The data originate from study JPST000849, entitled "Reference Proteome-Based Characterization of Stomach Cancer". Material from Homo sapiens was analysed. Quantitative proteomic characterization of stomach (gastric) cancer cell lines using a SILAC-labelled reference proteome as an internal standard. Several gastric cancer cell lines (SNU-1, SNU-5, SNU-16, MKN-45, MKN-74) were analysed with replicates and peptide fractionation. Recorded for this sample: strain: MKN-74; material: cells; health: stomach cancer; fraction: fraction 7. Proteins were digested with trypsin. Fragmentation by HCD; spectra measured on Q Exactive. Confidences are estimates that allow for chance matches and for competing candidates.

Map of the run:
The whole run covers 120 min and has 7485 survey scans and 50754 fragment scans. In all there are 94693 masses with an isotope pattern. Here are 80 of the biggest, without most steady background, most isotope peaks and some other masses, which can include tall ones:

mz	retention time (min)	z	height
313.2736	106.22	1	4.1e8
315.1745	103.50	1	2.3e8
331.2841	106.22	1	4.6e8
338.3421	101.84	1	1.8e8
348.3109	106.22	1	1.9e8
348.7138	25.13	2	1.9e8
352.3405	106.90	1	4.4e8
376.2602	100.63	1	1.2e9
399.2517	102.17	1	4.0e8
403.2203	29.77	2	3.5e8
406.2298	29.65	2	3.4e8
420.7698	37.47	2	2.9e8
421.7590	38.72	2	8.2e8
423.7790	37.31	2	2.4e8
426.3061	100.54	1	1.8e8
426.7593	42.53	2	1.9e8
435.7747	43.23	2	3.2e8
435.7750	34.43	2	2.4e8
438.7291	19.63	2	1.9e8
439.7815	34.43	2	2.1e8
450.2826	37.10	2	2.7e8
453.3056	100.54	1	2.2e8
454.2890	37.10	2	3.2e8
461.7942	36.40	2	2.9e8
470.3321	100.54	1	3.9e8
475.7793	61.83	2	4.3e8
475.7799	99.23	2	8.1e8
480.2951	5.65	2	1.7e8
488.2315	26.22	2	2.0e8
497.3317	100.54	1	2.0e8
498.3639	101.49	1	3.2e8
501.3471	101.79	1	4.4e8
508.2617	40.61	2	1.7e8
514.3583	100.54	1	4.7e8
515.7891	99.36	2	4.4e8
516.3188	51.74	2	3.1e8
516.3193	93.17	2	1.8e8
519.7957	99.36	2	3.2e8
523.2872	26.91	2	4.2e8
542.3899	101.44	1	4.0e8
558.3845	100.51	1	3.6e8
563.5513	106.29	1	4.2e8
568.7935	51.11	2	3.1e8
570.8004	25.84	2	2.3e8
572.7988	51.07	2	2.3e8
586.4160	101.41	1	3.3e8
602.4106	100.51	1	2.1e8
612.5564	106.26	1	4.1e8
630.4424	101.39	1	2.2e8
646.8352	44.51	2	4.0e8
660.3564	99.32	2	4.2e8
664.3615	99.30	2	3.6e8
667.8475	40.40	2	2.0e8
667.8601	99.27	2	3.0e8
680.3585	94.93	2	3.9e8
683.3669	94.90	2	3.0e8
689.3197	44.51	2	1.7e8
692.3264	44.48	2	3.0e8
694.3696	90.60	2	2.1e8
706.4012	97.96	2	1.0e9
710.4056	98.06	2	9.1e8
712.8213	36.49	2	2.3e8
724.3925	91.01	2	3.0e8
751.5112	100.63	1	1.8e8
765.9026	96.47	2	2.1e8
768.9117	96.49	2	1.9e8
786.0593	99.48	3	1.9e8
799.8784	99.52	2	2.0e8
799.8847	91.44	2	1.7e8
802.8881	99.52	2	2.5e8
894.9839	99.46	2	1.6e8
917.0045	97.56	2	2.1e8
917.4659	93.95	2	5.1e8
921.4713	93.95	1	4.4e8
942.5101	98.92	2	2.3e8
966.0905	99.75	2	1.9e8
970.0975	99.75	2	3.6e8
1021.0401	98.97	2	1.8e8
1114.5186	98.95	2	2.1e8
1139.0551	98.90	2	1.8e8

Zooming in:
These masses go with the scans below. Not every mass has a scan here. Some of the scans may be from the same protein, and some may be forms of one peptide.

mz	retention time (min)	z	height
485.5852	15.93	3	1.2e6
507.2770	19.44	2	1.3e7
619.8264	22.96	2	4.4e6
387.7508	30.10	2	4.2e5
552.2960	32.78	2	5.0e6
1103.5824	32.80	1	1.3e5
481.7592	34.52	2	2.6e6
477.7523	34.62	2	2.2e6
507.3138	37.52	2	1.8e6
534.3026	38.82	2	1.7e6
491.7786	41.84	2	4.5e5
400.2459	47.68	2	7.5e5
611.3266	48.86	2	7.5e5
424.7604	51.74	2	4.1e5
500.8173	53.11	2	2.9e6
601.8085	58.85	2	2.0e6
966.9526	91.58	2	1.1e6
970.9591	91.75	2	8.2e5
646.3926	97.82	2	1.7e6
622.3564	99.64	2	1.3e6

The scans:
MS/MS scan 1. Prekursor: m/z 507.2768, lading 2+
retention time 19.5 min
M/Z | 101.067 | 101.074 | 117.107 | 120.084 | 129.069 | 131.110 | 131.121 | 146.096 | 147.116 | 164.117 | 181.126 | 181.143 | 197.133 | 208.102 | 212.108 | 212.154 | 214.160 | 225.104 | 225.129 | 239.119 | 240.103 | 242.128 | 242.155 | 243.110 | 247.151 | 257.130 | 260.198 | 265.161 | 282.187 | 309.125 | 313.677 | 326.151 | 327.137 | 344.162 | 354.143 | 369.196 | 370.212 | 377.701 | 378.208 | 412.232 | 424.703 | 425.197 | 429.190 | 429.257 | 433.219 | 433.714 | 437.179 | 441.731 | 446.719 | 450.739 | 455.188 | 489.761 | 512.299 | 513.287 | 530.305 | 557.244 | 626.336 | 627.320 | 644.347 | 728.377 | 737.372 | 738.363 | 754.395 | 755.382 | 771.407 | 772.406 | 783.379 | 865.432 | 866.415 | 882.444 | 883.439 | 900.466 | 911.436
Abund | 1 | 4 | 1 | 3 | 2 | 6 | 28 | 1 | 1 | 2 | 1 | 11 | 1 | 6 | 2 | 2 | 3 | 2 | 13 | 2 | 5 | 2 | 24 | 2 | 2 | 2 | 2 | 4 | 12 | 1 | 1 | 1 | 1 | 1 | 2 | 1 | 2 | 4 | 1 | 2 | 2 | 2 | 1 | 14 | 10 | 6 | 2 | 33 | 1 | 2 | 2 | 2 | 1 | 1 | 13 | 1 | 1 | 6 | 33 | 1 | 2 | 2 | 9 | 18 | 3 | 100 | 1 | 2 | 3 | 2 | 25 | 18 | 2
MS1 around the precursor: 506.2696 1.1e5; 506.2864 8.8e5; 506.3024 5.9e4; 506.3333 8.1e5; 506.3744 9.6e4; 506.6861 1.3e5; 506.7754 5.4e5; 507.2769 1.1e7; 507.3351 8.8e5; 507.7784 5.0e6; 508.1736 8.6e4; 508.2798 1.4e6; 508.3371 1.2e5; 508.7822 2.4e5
Peptide call: unidentified

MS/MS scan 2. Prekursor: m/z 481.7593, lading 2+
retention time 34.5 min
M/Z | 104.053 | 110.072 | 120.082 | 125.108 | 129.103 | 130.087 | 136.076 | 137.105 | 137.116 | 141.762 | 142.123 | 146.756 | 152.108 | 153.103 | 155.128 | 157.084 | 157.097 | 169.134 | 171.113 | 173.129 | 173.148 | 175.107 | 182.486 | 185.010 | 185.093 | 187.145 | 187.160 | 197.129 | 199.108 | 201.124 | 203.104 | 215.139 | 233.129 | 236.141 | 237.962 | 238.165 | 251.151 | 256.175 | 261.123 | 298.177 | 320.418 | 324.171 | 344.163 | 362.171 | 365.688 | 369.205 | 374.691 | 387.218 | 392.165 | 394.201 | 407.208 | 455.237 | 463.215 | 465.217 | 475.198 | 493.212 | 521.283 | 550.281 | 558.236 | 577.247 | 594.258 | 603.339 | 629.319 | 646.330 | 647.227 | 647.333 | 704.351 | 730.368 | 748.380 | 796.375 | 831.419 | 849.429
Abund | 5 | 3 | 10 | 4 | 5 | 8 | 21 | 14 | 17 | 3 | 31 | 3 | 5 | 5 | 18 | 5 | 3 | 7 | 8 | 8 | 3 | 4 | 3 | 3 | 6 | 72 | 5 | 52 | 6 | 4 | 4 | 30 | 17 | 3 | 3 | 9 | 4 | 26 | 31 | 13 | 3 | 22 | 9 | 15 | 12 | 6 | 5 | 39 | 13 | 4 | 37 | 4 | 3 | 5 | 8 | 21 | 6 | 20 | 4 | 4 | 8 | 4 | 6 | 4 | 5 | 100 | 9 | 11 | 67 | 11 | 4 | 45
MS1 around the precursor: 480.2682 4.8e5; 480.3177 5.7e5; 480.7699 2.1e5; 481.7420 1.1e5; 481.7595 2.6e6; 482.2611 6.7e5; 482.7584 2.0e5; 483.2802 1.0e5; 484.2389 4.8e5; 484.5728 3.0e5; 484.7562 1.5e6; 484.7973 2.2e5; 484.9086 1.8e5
Peptide call: ITTPYMTK(+8), firm
Peak labels:
647.333  y5
187.145  a2
748.380  y6
197.129  b2-H2O
849.429  y7
387.218  y3
261.123  int(PY)
215.139  b2
256.175  y2
324.171  y5++
493.212  int(TPYM)
136.076  Y immonium
550.281  y4
155.128  y1
233.129  int(PY-CO)
137.116  y1-H2O
362.171  int(TPY)
298.177  b3-H2O
392.165  int(PYM)
365.688  y6-H2O++
730.368  y6-H2O
238.165  y2-H2O
344.163  int(TPY-H2O)
171.113  int(TP-CO)
185.093  int(TT-H2O)
199.108  int(TP)
629.319  y5-H2O
369.205  y3-H2O
104.053  M immonium
374.691  y6++
203.104  int(TT)
175.107  int(TT-CO)
831.419  y7-H2O

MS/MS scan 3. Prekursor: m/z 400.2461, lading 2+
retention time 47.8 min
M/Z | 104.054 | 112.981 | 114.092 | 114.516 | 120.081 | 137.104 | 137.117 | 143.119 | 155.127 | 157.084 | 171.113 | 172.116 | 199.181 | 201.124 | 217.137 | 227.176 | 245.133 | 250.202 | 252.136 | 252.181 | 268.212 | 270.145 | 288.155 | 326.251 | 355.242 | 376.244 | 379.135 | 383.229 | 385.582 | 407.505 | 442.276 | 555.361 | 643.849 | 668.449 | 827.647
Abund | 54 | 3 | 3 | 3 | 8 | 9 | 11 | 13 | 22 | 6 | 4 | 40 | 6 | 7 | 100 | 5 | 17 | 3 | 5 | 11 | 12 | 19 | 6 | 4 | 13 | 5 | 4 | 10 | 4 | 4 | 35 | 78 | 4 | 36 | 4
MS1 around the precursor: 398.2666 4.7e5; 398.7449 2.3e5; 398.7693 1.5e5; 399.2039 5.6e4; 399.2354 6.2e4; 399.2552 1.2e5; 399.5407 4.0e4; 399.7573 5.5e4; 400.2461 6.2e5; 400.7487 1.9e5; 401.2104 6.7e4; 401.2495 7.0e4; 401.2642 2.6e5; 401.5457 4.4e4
Peptide call: MLISSIK(+8), firm
Peak labels:
217.137  a2
555.361  y5
104.054  M immonium
668.449  y6
442.276  y4
155.127  y1
270.145  int(ISS-H2O)
245.133  b2
355.242  y3
268.212  y2
137.117  y1-H2O
201.124  int(IS)
199.181  int(LI-CO)
288.155  int(ISS)
227.176  int(LI)
250.202  y2-H2O

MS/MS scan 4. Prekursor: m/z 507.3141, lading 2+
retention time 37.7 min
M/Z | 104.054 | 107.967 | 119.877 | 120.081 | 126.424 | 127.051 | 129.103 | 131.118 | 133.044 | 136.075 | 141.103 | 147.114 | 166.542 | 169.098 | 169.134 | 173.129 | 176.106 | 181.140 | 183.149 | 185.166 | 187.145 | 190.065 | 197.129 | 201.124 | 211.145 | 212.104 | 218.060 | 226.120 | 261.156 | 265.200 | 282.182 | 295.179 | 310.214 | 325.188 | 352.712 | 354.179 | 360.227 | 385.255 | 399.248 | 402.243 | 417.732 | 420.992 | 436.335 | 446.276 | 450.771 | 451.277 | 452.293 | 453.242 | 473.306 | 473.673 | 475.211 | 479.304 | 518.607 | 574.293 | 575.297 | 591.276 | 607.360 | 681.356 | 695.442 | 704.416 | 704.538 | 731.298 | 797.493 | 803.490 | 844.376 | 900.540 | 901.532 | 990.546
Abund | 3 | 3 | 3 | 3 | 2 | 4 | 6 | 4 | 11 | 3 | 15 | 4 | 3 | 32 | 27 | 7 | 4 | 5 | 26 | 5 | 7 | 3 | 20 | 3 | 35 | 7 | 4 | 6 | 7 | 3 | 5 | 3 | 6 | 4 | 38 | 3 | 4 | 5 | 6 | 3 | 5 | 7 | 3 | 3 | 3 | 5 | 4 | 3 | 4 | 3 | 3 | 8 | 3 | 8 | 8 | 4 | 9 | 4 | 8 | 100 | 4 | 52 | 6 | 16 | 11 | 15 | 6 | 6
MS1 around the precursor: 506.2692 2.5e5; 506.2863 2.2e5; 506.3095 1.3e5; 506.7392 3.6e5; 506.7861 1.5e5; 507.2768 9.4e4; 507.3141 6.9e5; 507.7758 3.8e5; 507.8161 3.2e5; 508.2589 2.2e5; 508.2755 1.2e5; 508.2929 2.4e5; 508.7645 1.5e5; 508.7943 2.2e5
Peptide call: IPVPQQVAR(+6), firm
Peak labels:
704.416  y6
352.712  y6++
211.145  b2
169.134  int(PV-CO)
183.149  a2
197.129  int(PV)
803.490  y7
900.540  y8
607.360  y5
479.304  y4
310.214  b3
226.120  int(PQ)
181.140  y1
325.188  int(VPQ)
402.243  y7++
354.179  int(PQQ)
450.771  y8++

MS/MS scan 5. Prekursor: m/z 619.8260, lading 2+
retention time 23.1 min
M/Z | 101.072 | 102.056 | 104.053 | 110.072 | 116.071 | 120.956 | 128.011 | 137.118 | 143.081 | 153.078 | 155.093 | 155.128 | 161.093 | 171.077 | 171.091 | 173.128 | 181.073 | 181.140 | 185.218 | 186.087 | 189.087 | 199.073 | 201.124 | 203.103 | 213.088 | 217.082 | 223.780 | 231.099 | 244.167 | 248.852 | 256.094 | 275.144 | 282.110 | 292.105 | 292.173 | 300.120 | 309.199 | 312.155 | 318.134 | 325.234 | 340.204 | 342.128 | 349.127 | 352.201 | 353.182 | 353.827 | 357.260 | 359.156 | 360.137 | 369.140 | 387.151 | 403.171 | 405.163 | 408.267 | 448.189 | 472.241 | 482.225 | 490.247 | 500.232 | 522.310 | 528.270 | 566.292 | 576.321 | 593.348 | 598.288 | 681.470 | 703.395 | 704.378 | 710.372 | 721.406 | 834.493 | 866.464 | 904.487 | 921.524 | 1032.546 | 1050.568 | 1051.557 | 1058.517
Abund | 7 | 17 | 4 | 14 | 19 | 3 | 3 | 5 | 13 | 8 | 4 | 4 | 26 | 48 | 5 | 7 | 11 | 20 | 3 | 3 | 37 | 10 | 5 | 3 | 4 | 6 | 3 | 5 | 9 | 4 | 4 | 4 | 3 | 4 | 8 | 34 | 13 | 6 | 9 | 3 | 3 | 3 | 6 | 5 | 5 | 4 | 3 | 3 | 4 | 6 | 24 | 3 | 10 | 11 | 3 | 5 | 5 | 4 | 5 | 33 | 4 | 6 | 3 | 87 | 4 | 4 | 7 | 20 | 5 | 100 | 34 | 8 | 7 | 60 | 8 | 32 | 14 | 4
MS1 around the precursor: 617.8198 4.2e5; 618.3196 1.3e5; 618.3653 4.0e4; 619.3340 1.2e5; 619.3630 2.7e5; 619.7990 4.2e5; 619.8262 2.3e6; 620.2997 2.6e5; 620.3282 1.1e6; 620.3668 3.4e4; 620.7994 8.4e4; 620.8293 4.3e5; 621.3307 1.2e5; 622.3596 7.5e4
Peptide call: STESLQANVQR(+6), firm
Peak labels:
721.406  y6
593.348  y5
921.524  y8
171.077  b2-H2O
189.087  b2
834.493  y7
300.120  b3-H2O
522.310  y4
1050.568  y9
161.093  a2
387.151  b4-H2O
704.378  y6-NH3
181.140  y1
102.056  E immonium
309.199  y2
408.267  y3
405.163  b4
199.073  int(ES-H2O)
318.134  b3
292.173  y2-NH3
101.072  Q immonium
173.128  int(SL-CO)
217.082  int(ES)
500.232  b5-H2O
201.124  int(SL)
231.099  int(TE)
213.088  int(TE-H2O)
1058.517  b10
186.087  int(AN)
203.103  int(TE-CO)

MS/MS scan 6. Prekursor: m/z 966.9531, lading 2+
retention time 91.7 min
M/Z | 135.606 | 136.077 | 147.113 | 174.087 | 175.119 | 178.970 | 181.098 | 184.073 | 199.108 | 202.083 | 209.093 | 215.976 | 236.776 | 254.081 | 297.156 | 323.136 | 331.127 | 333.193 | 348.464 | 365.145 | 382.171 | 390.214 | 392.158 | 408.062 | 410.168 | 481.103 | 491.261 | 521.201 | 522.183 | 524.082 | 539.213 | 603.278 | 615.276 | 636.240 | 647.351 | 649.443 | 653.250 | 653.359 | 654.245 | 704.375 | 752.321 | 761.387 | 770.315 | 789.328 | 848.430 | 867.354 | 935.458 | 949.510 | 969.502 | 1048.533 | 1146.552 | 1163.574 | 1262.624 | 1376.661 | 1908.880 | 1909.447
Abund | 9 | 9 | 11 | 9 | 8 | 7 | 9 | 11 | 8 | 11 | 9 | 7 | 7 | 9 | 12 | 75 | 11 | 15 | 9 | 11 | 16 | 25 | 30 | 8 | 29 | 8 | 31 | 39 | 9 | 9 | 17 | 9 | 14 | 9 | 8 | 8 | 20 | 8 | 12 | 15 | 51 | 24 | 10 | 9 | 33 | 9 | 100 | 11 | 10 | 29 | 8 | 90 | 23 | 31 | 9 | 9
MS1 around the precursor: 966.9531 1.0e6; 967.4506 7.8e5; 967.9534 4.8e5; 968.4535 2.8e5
Peptide call: EPNSENVDISSGGGVTGWK, firm
Peak labels:
935.458  y10
1163.574  y12
323.136  b3-H2O
752.321  b7-H2O
848.430  y9
491.261  y4
1376.661  y14
410.168  b4-H2O
1048.533  y11
390.214  y3
761.387  y8
1262.624  y13
653.250  b6-H2O
539.213  b5-H2O
704.375  y7
333.193  y2
654.245  b6-NH3
331.127  int(NSE)
184.073  int(NS-H2O)
147.113  y1
202.083  int(NS)
867.354  b8-H2O
174.087  int(NS-CO)
209.093  b2-H2O
1146.552  y12-NH3
647.351  y6
199.108  a2

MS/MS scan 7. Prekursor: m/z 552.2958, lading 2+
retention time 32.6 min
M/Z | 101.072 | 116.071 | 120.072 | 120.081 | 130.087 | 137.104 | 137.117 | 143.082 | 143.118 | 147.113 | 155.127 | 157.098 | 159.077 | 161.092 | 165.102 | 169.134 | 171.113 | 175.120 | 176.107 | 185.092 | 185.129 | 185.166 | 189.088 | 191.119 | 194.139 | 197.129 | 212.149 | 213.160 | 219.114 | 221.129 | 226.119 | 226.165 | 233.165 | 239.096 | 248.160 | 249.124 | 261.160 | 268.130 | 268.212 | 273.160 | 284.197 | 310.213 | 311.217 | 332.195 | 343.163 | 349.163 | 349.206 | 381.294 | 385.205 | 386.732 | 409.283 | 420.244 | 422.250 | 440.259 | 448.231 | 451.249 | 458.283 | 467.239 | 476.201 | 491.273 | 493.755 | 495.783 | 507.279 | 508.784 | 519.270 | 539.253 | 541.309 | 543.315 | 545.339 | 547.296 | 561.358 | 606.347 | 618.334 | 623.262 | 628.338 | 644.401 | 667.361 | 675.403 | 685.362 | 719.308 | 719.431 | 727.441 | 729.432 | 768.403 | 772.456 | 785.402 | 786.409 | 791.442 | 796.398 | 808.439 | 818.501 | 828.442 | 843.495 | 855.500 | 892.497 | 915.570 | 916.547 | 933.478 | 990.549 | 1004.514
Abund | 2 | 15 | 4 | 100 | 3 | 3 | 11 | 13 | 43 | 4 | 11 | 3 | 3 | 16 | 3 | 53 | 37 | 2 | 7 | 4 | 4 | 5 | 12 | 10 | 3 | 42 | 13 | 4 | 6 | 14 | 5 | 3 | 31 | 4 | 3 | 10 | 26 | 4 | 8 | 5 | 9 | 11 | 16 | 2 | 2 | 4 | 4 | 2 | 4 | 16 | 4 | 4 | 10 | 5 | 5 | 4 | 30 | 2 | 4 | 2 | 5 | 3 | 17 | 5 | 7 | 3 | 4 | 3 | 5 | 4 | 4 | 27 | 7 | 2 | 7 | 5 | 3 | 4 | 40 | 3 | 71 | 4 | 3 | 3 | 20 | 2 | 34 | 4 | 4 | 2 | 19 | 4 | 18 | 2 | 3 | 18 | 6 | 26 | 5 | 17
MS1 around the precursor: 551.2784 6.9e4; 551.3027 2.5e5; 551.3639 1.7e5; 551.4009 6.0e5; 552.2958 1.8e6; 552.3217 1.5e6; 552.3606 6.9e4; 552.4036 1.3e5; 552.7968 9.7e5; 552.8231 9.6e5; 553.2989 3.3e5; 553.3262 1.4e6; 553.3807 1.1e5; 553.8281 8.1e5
Peptide call: VAFTGSTEVGK(+8), firm
Peak labels:
120.081  F immonium
143.118  a2
685.362  y7
171.113  b2
786.409  y8
933.478  y9
1004.514  y10
311.217  y3
212.149  y2
137.117  y1-H2O
155.127  y1
422.250  y4-H2O
628.338  y6
493.755  y10-H2O++
440.259  y4
541.309  y5
194.139  y2-H2O
768.403  y8-H2O
467.239  y9++

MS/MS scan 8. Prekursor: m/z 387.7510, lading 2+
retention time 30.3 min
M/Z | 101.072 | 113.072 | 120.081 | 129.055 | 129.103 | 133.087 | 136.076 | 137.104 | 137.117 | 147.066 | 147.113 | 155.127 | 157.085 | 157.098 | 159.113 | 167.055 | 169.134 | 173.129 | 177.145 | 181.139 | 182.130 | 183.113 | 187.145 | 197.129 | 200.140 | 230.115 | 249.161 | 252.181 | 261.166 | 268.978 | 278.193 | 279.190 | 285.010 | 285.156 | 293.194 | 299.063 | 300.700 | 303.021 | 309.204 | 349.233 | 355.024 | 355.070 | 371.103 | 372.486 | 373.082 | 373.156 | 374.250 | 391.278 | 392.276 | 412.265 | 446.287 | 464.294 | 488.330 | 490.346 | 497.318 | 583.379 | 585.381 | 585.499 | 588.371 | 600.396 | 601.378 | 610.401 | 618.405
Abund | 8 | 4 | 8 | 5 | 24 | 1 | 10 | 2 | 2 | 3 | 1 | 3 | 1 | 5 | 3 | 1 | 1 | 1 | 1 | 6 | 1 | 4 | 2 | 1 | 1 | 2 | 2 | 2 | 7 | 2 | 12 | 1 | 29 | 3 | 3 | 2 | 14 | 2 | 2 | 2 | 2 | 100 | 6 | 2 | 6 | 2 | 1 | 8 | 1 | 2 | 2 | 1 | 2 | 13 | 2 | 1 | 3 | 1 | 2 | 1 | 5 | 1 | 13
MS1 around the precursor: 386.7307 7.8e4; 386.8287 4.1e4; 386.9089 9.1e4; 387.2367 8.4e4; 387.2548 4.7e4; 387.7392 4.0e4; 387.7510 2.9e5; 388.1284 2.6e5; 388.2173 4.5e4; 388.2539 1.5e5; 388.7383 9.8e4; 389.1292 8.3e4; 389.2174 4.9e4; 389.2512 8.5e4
Peptide call: GVQVLPR(+6), firm
Peak labels:
129.103  a2
618.405  y5
490.346  y4
278.193  y2
391.278  y3
101.072  Q immonium
261.166  y2-NH3
181.139  y1
157.098  b2
601.378  y5-NH3
285.156  b3
374.250  y3-NH3

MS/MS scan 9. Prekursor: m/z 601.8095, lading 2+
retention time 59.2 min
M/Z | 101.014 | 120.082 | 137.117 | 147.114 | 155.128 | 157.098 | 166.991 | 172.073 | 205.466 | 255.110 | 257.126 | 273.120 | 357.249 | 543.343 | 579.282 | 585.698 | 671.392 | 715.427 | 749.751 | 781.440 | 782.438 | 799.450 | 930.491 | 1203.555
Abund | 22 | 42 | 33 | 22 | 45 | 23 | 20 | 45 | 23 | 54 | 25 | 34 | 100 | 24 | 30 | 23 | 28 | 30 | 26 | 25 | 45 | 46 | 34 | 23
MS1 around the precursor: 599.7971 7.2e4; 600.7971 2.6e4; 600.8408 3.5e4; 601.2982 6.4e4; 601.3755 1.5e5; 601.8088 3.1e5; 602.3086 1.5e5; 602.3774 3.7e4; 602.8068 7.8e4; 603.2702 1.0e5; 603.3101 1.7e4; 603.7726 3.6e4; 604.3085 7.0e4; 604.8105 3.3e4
Peptide call: GNTMQQFLQK(+8), firm
Peak labels:
255.110  b3-H2O
799.450  y6
155.128  y1
172.073  b2
782.438  y6-NH3
120.082  F immonium
273.120  b3
930.491  y7
137.117  y1-H2O
671.392  y5
257.126  int(QQ)
543.343  y4

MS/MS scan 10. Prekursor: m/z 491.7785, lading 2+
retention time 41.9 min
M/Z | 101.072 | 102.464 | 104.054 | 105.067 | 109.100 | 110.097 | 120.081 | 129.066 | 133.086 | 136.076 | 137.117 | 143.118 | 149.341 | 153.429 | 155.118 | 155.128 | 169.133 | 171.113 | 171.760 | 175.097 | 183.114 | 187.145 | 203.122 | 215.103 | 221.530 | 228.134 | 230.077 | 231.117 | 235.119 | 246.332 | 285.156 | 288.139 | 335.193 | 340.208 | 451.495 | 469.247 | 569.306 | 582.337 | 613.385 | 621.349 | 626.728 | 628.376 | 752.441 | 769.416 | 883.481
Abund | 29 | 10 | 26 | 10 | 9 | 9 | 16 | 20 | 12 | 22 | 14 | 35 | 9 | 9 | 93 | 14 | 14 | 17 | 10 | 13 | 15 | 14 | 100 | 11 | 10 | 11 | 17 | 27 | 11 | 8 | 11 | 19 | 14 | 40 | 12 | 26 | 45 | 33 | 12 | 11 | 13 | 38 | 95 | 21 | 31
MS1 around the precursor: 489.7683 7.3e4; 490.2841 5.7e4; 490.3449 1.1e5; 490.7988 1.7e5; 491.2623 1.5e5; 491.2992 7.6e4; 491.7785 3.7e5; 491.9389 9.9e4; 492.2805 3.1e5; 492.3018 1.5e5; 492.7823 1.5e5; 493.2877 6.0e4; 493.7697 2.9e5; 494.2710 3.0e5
Peptide call: VMGLIEGQK(+8), firm
Peak labels:
203.122  a2
752.441  y7
340.208  y3
582.337  y5
883.481  y8
101.072  Q immonium
231.117  b2
104.054  M immonium
469.247  y4
288.139  b3
155.128  y1
137.117  y1-H2O

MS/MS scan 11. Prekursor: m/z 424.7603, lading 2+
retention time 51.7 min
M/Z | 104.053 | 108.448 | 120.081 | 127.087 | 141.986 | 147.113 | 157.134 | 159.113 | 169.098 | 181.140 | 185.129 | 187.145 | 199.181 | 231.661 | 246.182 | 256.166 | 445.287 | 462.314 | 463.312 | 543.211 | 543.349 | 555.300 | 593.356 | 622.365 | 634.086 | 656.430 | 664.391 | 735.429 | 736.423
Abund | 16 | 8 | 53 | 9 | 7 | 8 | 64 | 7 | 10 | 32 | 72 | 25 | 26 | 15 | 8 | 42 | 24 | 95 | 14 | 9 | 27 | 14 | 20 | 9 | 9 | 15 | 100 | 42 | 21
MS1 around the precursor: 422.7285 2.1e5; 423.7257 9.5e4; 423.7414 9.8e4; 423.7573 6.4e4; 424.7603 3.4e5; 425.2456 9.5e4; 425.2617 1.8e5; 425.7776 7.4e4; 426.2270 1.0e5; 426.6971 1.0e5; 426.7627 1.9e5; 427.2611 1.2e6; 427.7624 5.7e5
Peptide call: LAAMPALR(+6), firm
Peak labels:
664.391  y6
462.314  y4
185.129  b2
157.134  a2
735.429  y7
256.166  b3
181.140  y1
445.287  y4-NH3
593.356  y5
104.053  M immonium
231.661  y4++
555.300  b6
169.098  int(PA)

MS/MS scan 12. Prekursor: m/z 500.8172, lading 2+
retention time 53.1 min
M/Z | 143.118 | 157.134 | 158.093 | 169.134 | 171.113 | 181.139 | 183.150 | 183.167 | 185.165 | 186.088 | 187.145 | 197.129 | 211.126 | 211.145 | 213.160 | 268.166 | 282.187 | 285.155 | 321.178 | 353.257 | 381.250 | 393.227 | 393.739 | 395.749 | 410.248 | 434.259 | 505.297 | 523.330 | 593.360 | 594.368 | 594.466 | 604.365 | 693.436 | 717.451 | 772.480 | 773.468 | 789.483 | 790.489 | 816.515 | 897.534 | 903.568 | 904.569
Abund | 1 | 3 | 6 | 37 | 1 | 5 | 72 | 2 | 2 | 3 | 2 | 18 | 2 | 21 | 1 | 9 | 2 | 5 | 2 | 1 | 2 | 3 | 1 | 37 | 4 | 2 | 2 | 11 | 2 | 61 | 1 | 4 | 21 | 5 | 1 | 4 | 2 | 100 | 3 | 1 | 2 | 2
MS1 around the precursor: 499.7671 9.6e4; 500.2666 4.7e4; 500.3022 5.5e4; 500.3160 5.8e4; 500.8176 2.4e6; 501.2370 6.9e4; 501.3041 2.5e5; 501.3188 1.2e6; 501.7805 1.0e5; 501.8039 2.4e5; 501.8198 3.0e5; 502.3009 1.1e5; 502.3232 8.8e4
Peptide call: PLPVALQTR(+6), firm
Peak labels:
790.489  y7
183.150  a2
594.368  y5
395.749  y7++
169.134  int(PV-CO)
211.145  b2
693.436  y6
197.129  int(PV)
523.330  y4
268.166  int(PVA)
181.139  y1
410.248  y3
773.468  y7-NH3
282.187  y2
904.569  y8 13C
903.568  y8
381.250  int(LPVA)
772.480  y7-H2O
171.113  int(VA)
143.118  int(VA-CO)

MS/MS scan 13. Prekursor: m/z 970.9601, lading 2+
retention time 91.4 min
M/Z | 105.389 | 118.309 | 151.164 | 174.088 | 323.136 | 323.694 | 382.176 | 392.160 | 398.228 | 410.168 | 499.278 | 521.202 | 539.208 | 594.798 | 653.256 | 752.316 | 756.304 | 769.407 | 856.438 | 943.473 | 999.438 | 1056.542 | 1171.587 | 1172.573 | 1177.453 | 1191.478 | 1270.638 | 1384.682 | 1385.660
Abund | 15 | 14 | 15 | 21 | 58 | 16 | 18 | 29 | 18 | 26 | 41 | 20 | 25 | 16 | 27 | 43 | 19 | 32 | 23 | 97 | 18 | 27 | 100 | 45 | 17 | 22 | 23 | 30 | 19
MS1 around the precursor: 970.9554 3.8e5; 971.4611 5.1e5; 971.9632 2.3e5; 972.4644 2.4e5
Relative to scan 6, this peptide measures about 8.01 Da heavier. Shifted by that mass: that scan's y3 to 398.228, y4 to 499.278, y8 to 769.407, y9 to 856.438, y10 to 943.473.
Peptide call: EPNSENVDISSGGGVTGWK(+8), firm
Peak labels:
1171.587  y12
943.473  y10
323.136  b3-H2O
752.316  b7-H2O
499.278  y4
769.407  y8
1384.682  y14
1056.542  y11
653.256  b6-H2O
410.168  b4-H2O
539.208  b5-H2O
1270.638  y13
856.438  y9
398.228  y3

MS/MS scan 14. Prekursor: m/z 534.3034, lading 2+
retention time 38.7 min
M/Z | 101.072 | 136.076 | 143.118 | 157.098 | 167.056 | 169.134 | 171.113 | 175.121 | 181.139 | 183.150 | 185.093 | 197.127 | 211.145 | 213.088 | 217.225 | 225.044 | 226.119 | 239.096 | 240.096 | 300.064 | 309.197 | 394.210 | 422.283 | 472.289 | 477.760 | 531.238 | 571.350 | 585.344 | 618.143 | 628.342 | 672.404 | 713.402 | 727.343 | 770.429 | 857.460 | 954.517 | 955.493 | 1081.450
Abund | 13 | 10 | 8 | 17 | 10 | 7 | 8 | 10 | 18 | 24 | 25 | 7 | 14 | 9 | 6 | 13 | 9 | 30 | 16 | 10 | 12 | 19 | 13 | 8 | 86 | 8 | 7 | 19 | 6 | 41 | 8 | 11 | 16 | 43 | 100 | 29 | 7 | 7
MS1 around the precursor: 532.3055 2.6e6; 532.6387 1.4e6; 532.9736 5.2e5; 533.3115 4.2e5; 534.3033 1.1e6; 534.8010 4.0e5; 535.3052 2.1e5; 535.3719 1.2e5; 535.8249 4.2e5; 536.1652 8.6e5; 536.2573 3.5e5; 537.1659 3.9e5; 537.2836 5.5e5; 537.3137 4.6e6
Peptide call: LPSGQYLQR(+6), firm
Peak labels:
857.460  y7
477.760  y8++
770.429  y6
954.517  y8
185.093  int(PS)
183.150  a2
585.344  y4
181.139  y1
157.098  int(PS-CO)
211.145  b2
101.072  Q immonium
422.283  y3
309.197  y2
713.402  y5
136.076  Y immonium

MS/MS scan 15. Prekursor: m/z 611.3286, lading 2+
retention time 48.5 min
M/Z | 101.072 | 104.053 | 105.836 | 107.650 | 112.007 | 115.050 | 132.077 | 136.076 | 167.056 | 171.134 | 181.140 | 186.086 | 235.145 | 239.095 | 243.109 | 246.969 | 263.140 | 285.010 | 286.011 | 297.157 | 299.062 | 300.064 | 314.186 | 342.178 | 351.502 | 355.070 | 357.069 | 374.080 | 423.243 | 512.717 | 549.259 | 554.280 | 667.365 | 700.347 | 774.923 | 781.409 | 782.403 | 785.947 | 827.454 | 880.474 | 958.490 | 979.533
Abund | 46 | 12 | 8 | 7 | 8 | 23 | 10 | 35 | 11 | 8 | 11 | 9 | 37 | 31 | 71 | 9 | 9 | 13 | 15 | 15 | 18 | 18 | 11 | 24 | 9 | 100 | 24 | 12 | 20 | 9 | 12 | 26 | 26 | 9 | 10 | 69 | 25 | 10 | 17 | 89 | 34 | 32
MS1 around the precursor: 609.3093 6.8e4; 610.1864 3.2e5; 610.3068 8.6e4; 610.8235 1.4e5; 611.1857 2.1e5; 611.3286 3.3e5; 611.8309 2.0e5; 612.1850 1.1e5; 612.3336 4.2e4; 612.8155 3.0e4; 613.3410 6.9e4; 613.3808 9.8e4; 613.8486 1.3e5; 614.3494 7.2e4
Peptide call: GGQVVNLMNQR(+6), firm
Peak labels:
880.474  y7
243.109  b3
781.409  y6
101.072  Q immonium
979.533  y8
554.280  y4
667.365  y5
342.178  b4
115.050  b2
423.243  y3
104.053  M immonium
181.140  y1
186.086  int(GQ)

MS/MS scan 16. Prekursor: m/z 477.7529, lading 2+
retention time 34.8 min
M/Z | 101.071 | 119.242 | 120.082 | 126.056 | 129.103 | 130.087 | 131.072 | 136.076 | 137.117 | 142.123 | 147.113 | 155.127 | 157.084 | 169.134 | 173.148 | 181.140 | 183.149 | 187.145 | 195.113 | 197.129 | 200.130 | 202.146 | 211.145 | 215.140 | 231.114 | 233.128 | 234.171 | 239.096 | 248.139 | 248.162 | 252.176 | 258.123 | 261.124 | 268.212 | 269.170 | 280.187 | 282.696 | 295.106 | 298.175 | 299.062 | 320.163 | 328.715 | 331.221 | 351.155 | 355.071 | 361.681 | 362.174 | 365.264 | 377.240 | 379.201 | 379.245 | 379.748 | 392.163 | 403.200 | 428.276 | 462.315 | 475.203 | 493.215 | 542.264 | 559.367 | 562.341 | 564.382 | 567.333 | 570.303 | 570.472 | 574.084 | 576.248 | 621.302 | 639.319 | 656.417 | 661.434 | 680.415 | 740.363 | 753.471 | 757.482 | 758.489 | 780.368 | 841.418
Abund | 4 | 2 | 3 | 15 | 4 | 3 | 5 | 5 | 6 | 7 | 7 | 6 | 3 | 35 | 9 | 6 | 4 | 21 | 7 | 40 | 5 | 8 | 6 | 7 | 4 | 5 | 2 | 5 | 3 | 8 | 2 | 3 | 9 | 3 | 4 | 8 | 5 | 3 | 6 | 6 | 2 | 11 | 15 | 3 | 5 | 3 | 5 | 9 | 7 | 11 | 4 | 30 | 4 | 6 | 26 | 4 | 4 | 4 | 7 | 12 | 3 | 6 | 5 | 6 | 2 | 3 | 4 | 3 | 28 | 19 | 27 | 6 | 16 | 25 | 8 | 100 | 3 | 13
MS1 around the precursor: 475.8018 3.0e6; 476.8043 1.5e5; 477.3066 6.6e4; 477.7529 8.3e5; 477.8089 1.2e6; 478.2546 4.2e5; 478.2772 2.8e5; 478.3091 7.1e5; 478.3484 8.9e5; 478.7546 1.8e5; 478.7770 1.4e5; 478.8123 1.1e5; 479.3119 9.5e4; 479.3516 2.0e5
Against scan 2, the neutral mass is about 8.01 Da lighter. Recurring here: that scan's b2. Shifted by that mass: that scan's y1 to 147.113, y2 to 248.162, y3 to 379.201, y4 to 542.264, y5 to 639.319.
Peptide call: ITTPYMTK, firm
Peak labels:
197.129  b2-H2O
639.319  y5
187.145  a2
740.363  y6
841.418  y7
379.201  y3
248.162  y2
147.113  y1
215.140  b2
542.264  y4
298.175  b3-H2O
362.174  y3-NH3
136.076  Y immonium
129.103  y1-H2O
493.215  int(TPYM)
392.163  int(PYM)
130.087  y1-NH3
621.302  y5-H2O
361.681  y6-H2O++
320.163  y5++

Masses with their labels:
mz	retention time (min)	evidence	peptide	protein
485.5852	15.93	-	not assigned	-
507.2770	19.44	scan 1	not assigned	-
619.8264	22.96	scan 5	STESLQANVQR(+6)	RPL13
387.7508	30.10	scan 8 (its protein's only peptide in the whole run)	GVQVLPR(+6)	GPHN (rests on one peptide)
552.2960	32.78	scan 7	VAFTGSTEVGK(+8)	ALDH1A1
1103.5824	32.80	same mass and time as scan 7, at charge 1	VAFTGSTEVGK(+8)	ALDH1A1
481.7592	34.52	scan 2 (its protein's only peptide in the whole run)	ITTPYMTK(+8)	POLR2F (rests on one peptide)
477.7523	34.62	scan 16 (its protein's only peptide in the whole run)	ITTPYMTK	POLR2F (rests on one peptide)
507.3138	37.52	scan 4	IPVPQQVAR(+6)	LARS2
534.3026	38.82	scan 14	LPSGQYLQR(+6)	LARS2
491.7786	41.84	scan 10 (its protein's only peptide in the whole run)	VMGLIEGQK(+8)	ALDH3A1 (rests on one peptide)
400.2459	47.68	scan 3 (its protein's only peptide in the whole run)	MLISSIK(+8)	IMPA1 (rests on one peptide)
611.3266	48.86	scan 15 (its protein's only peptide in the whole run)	GGQVVNLMNQR(+6)	AAK1 (rests on one peptide)
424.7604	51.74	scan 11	LAAMPALR(+6)	LRRC20
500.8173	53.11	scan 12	PLPVALQTR(+6)	PQBP1
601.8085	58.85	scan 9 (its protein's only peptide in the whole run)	GNTMQQFLQK(+8)	FAM50A (rests on one peptide)
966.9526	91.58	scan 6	EPNSENVDISSGGGVTGWK	RAB10
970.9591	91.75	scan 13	EPNSENVDISSGGGVTGWK(+8)	RAB10
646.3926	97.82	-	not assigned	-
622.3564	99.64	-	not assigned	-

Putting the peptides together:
- Scans 4 and 14: 2 peptides of Leucine--tRNA ligase, mitochondrial (LARS2, Q15031). These scans cover residues 606-614 and 853-861 of its 903 residues.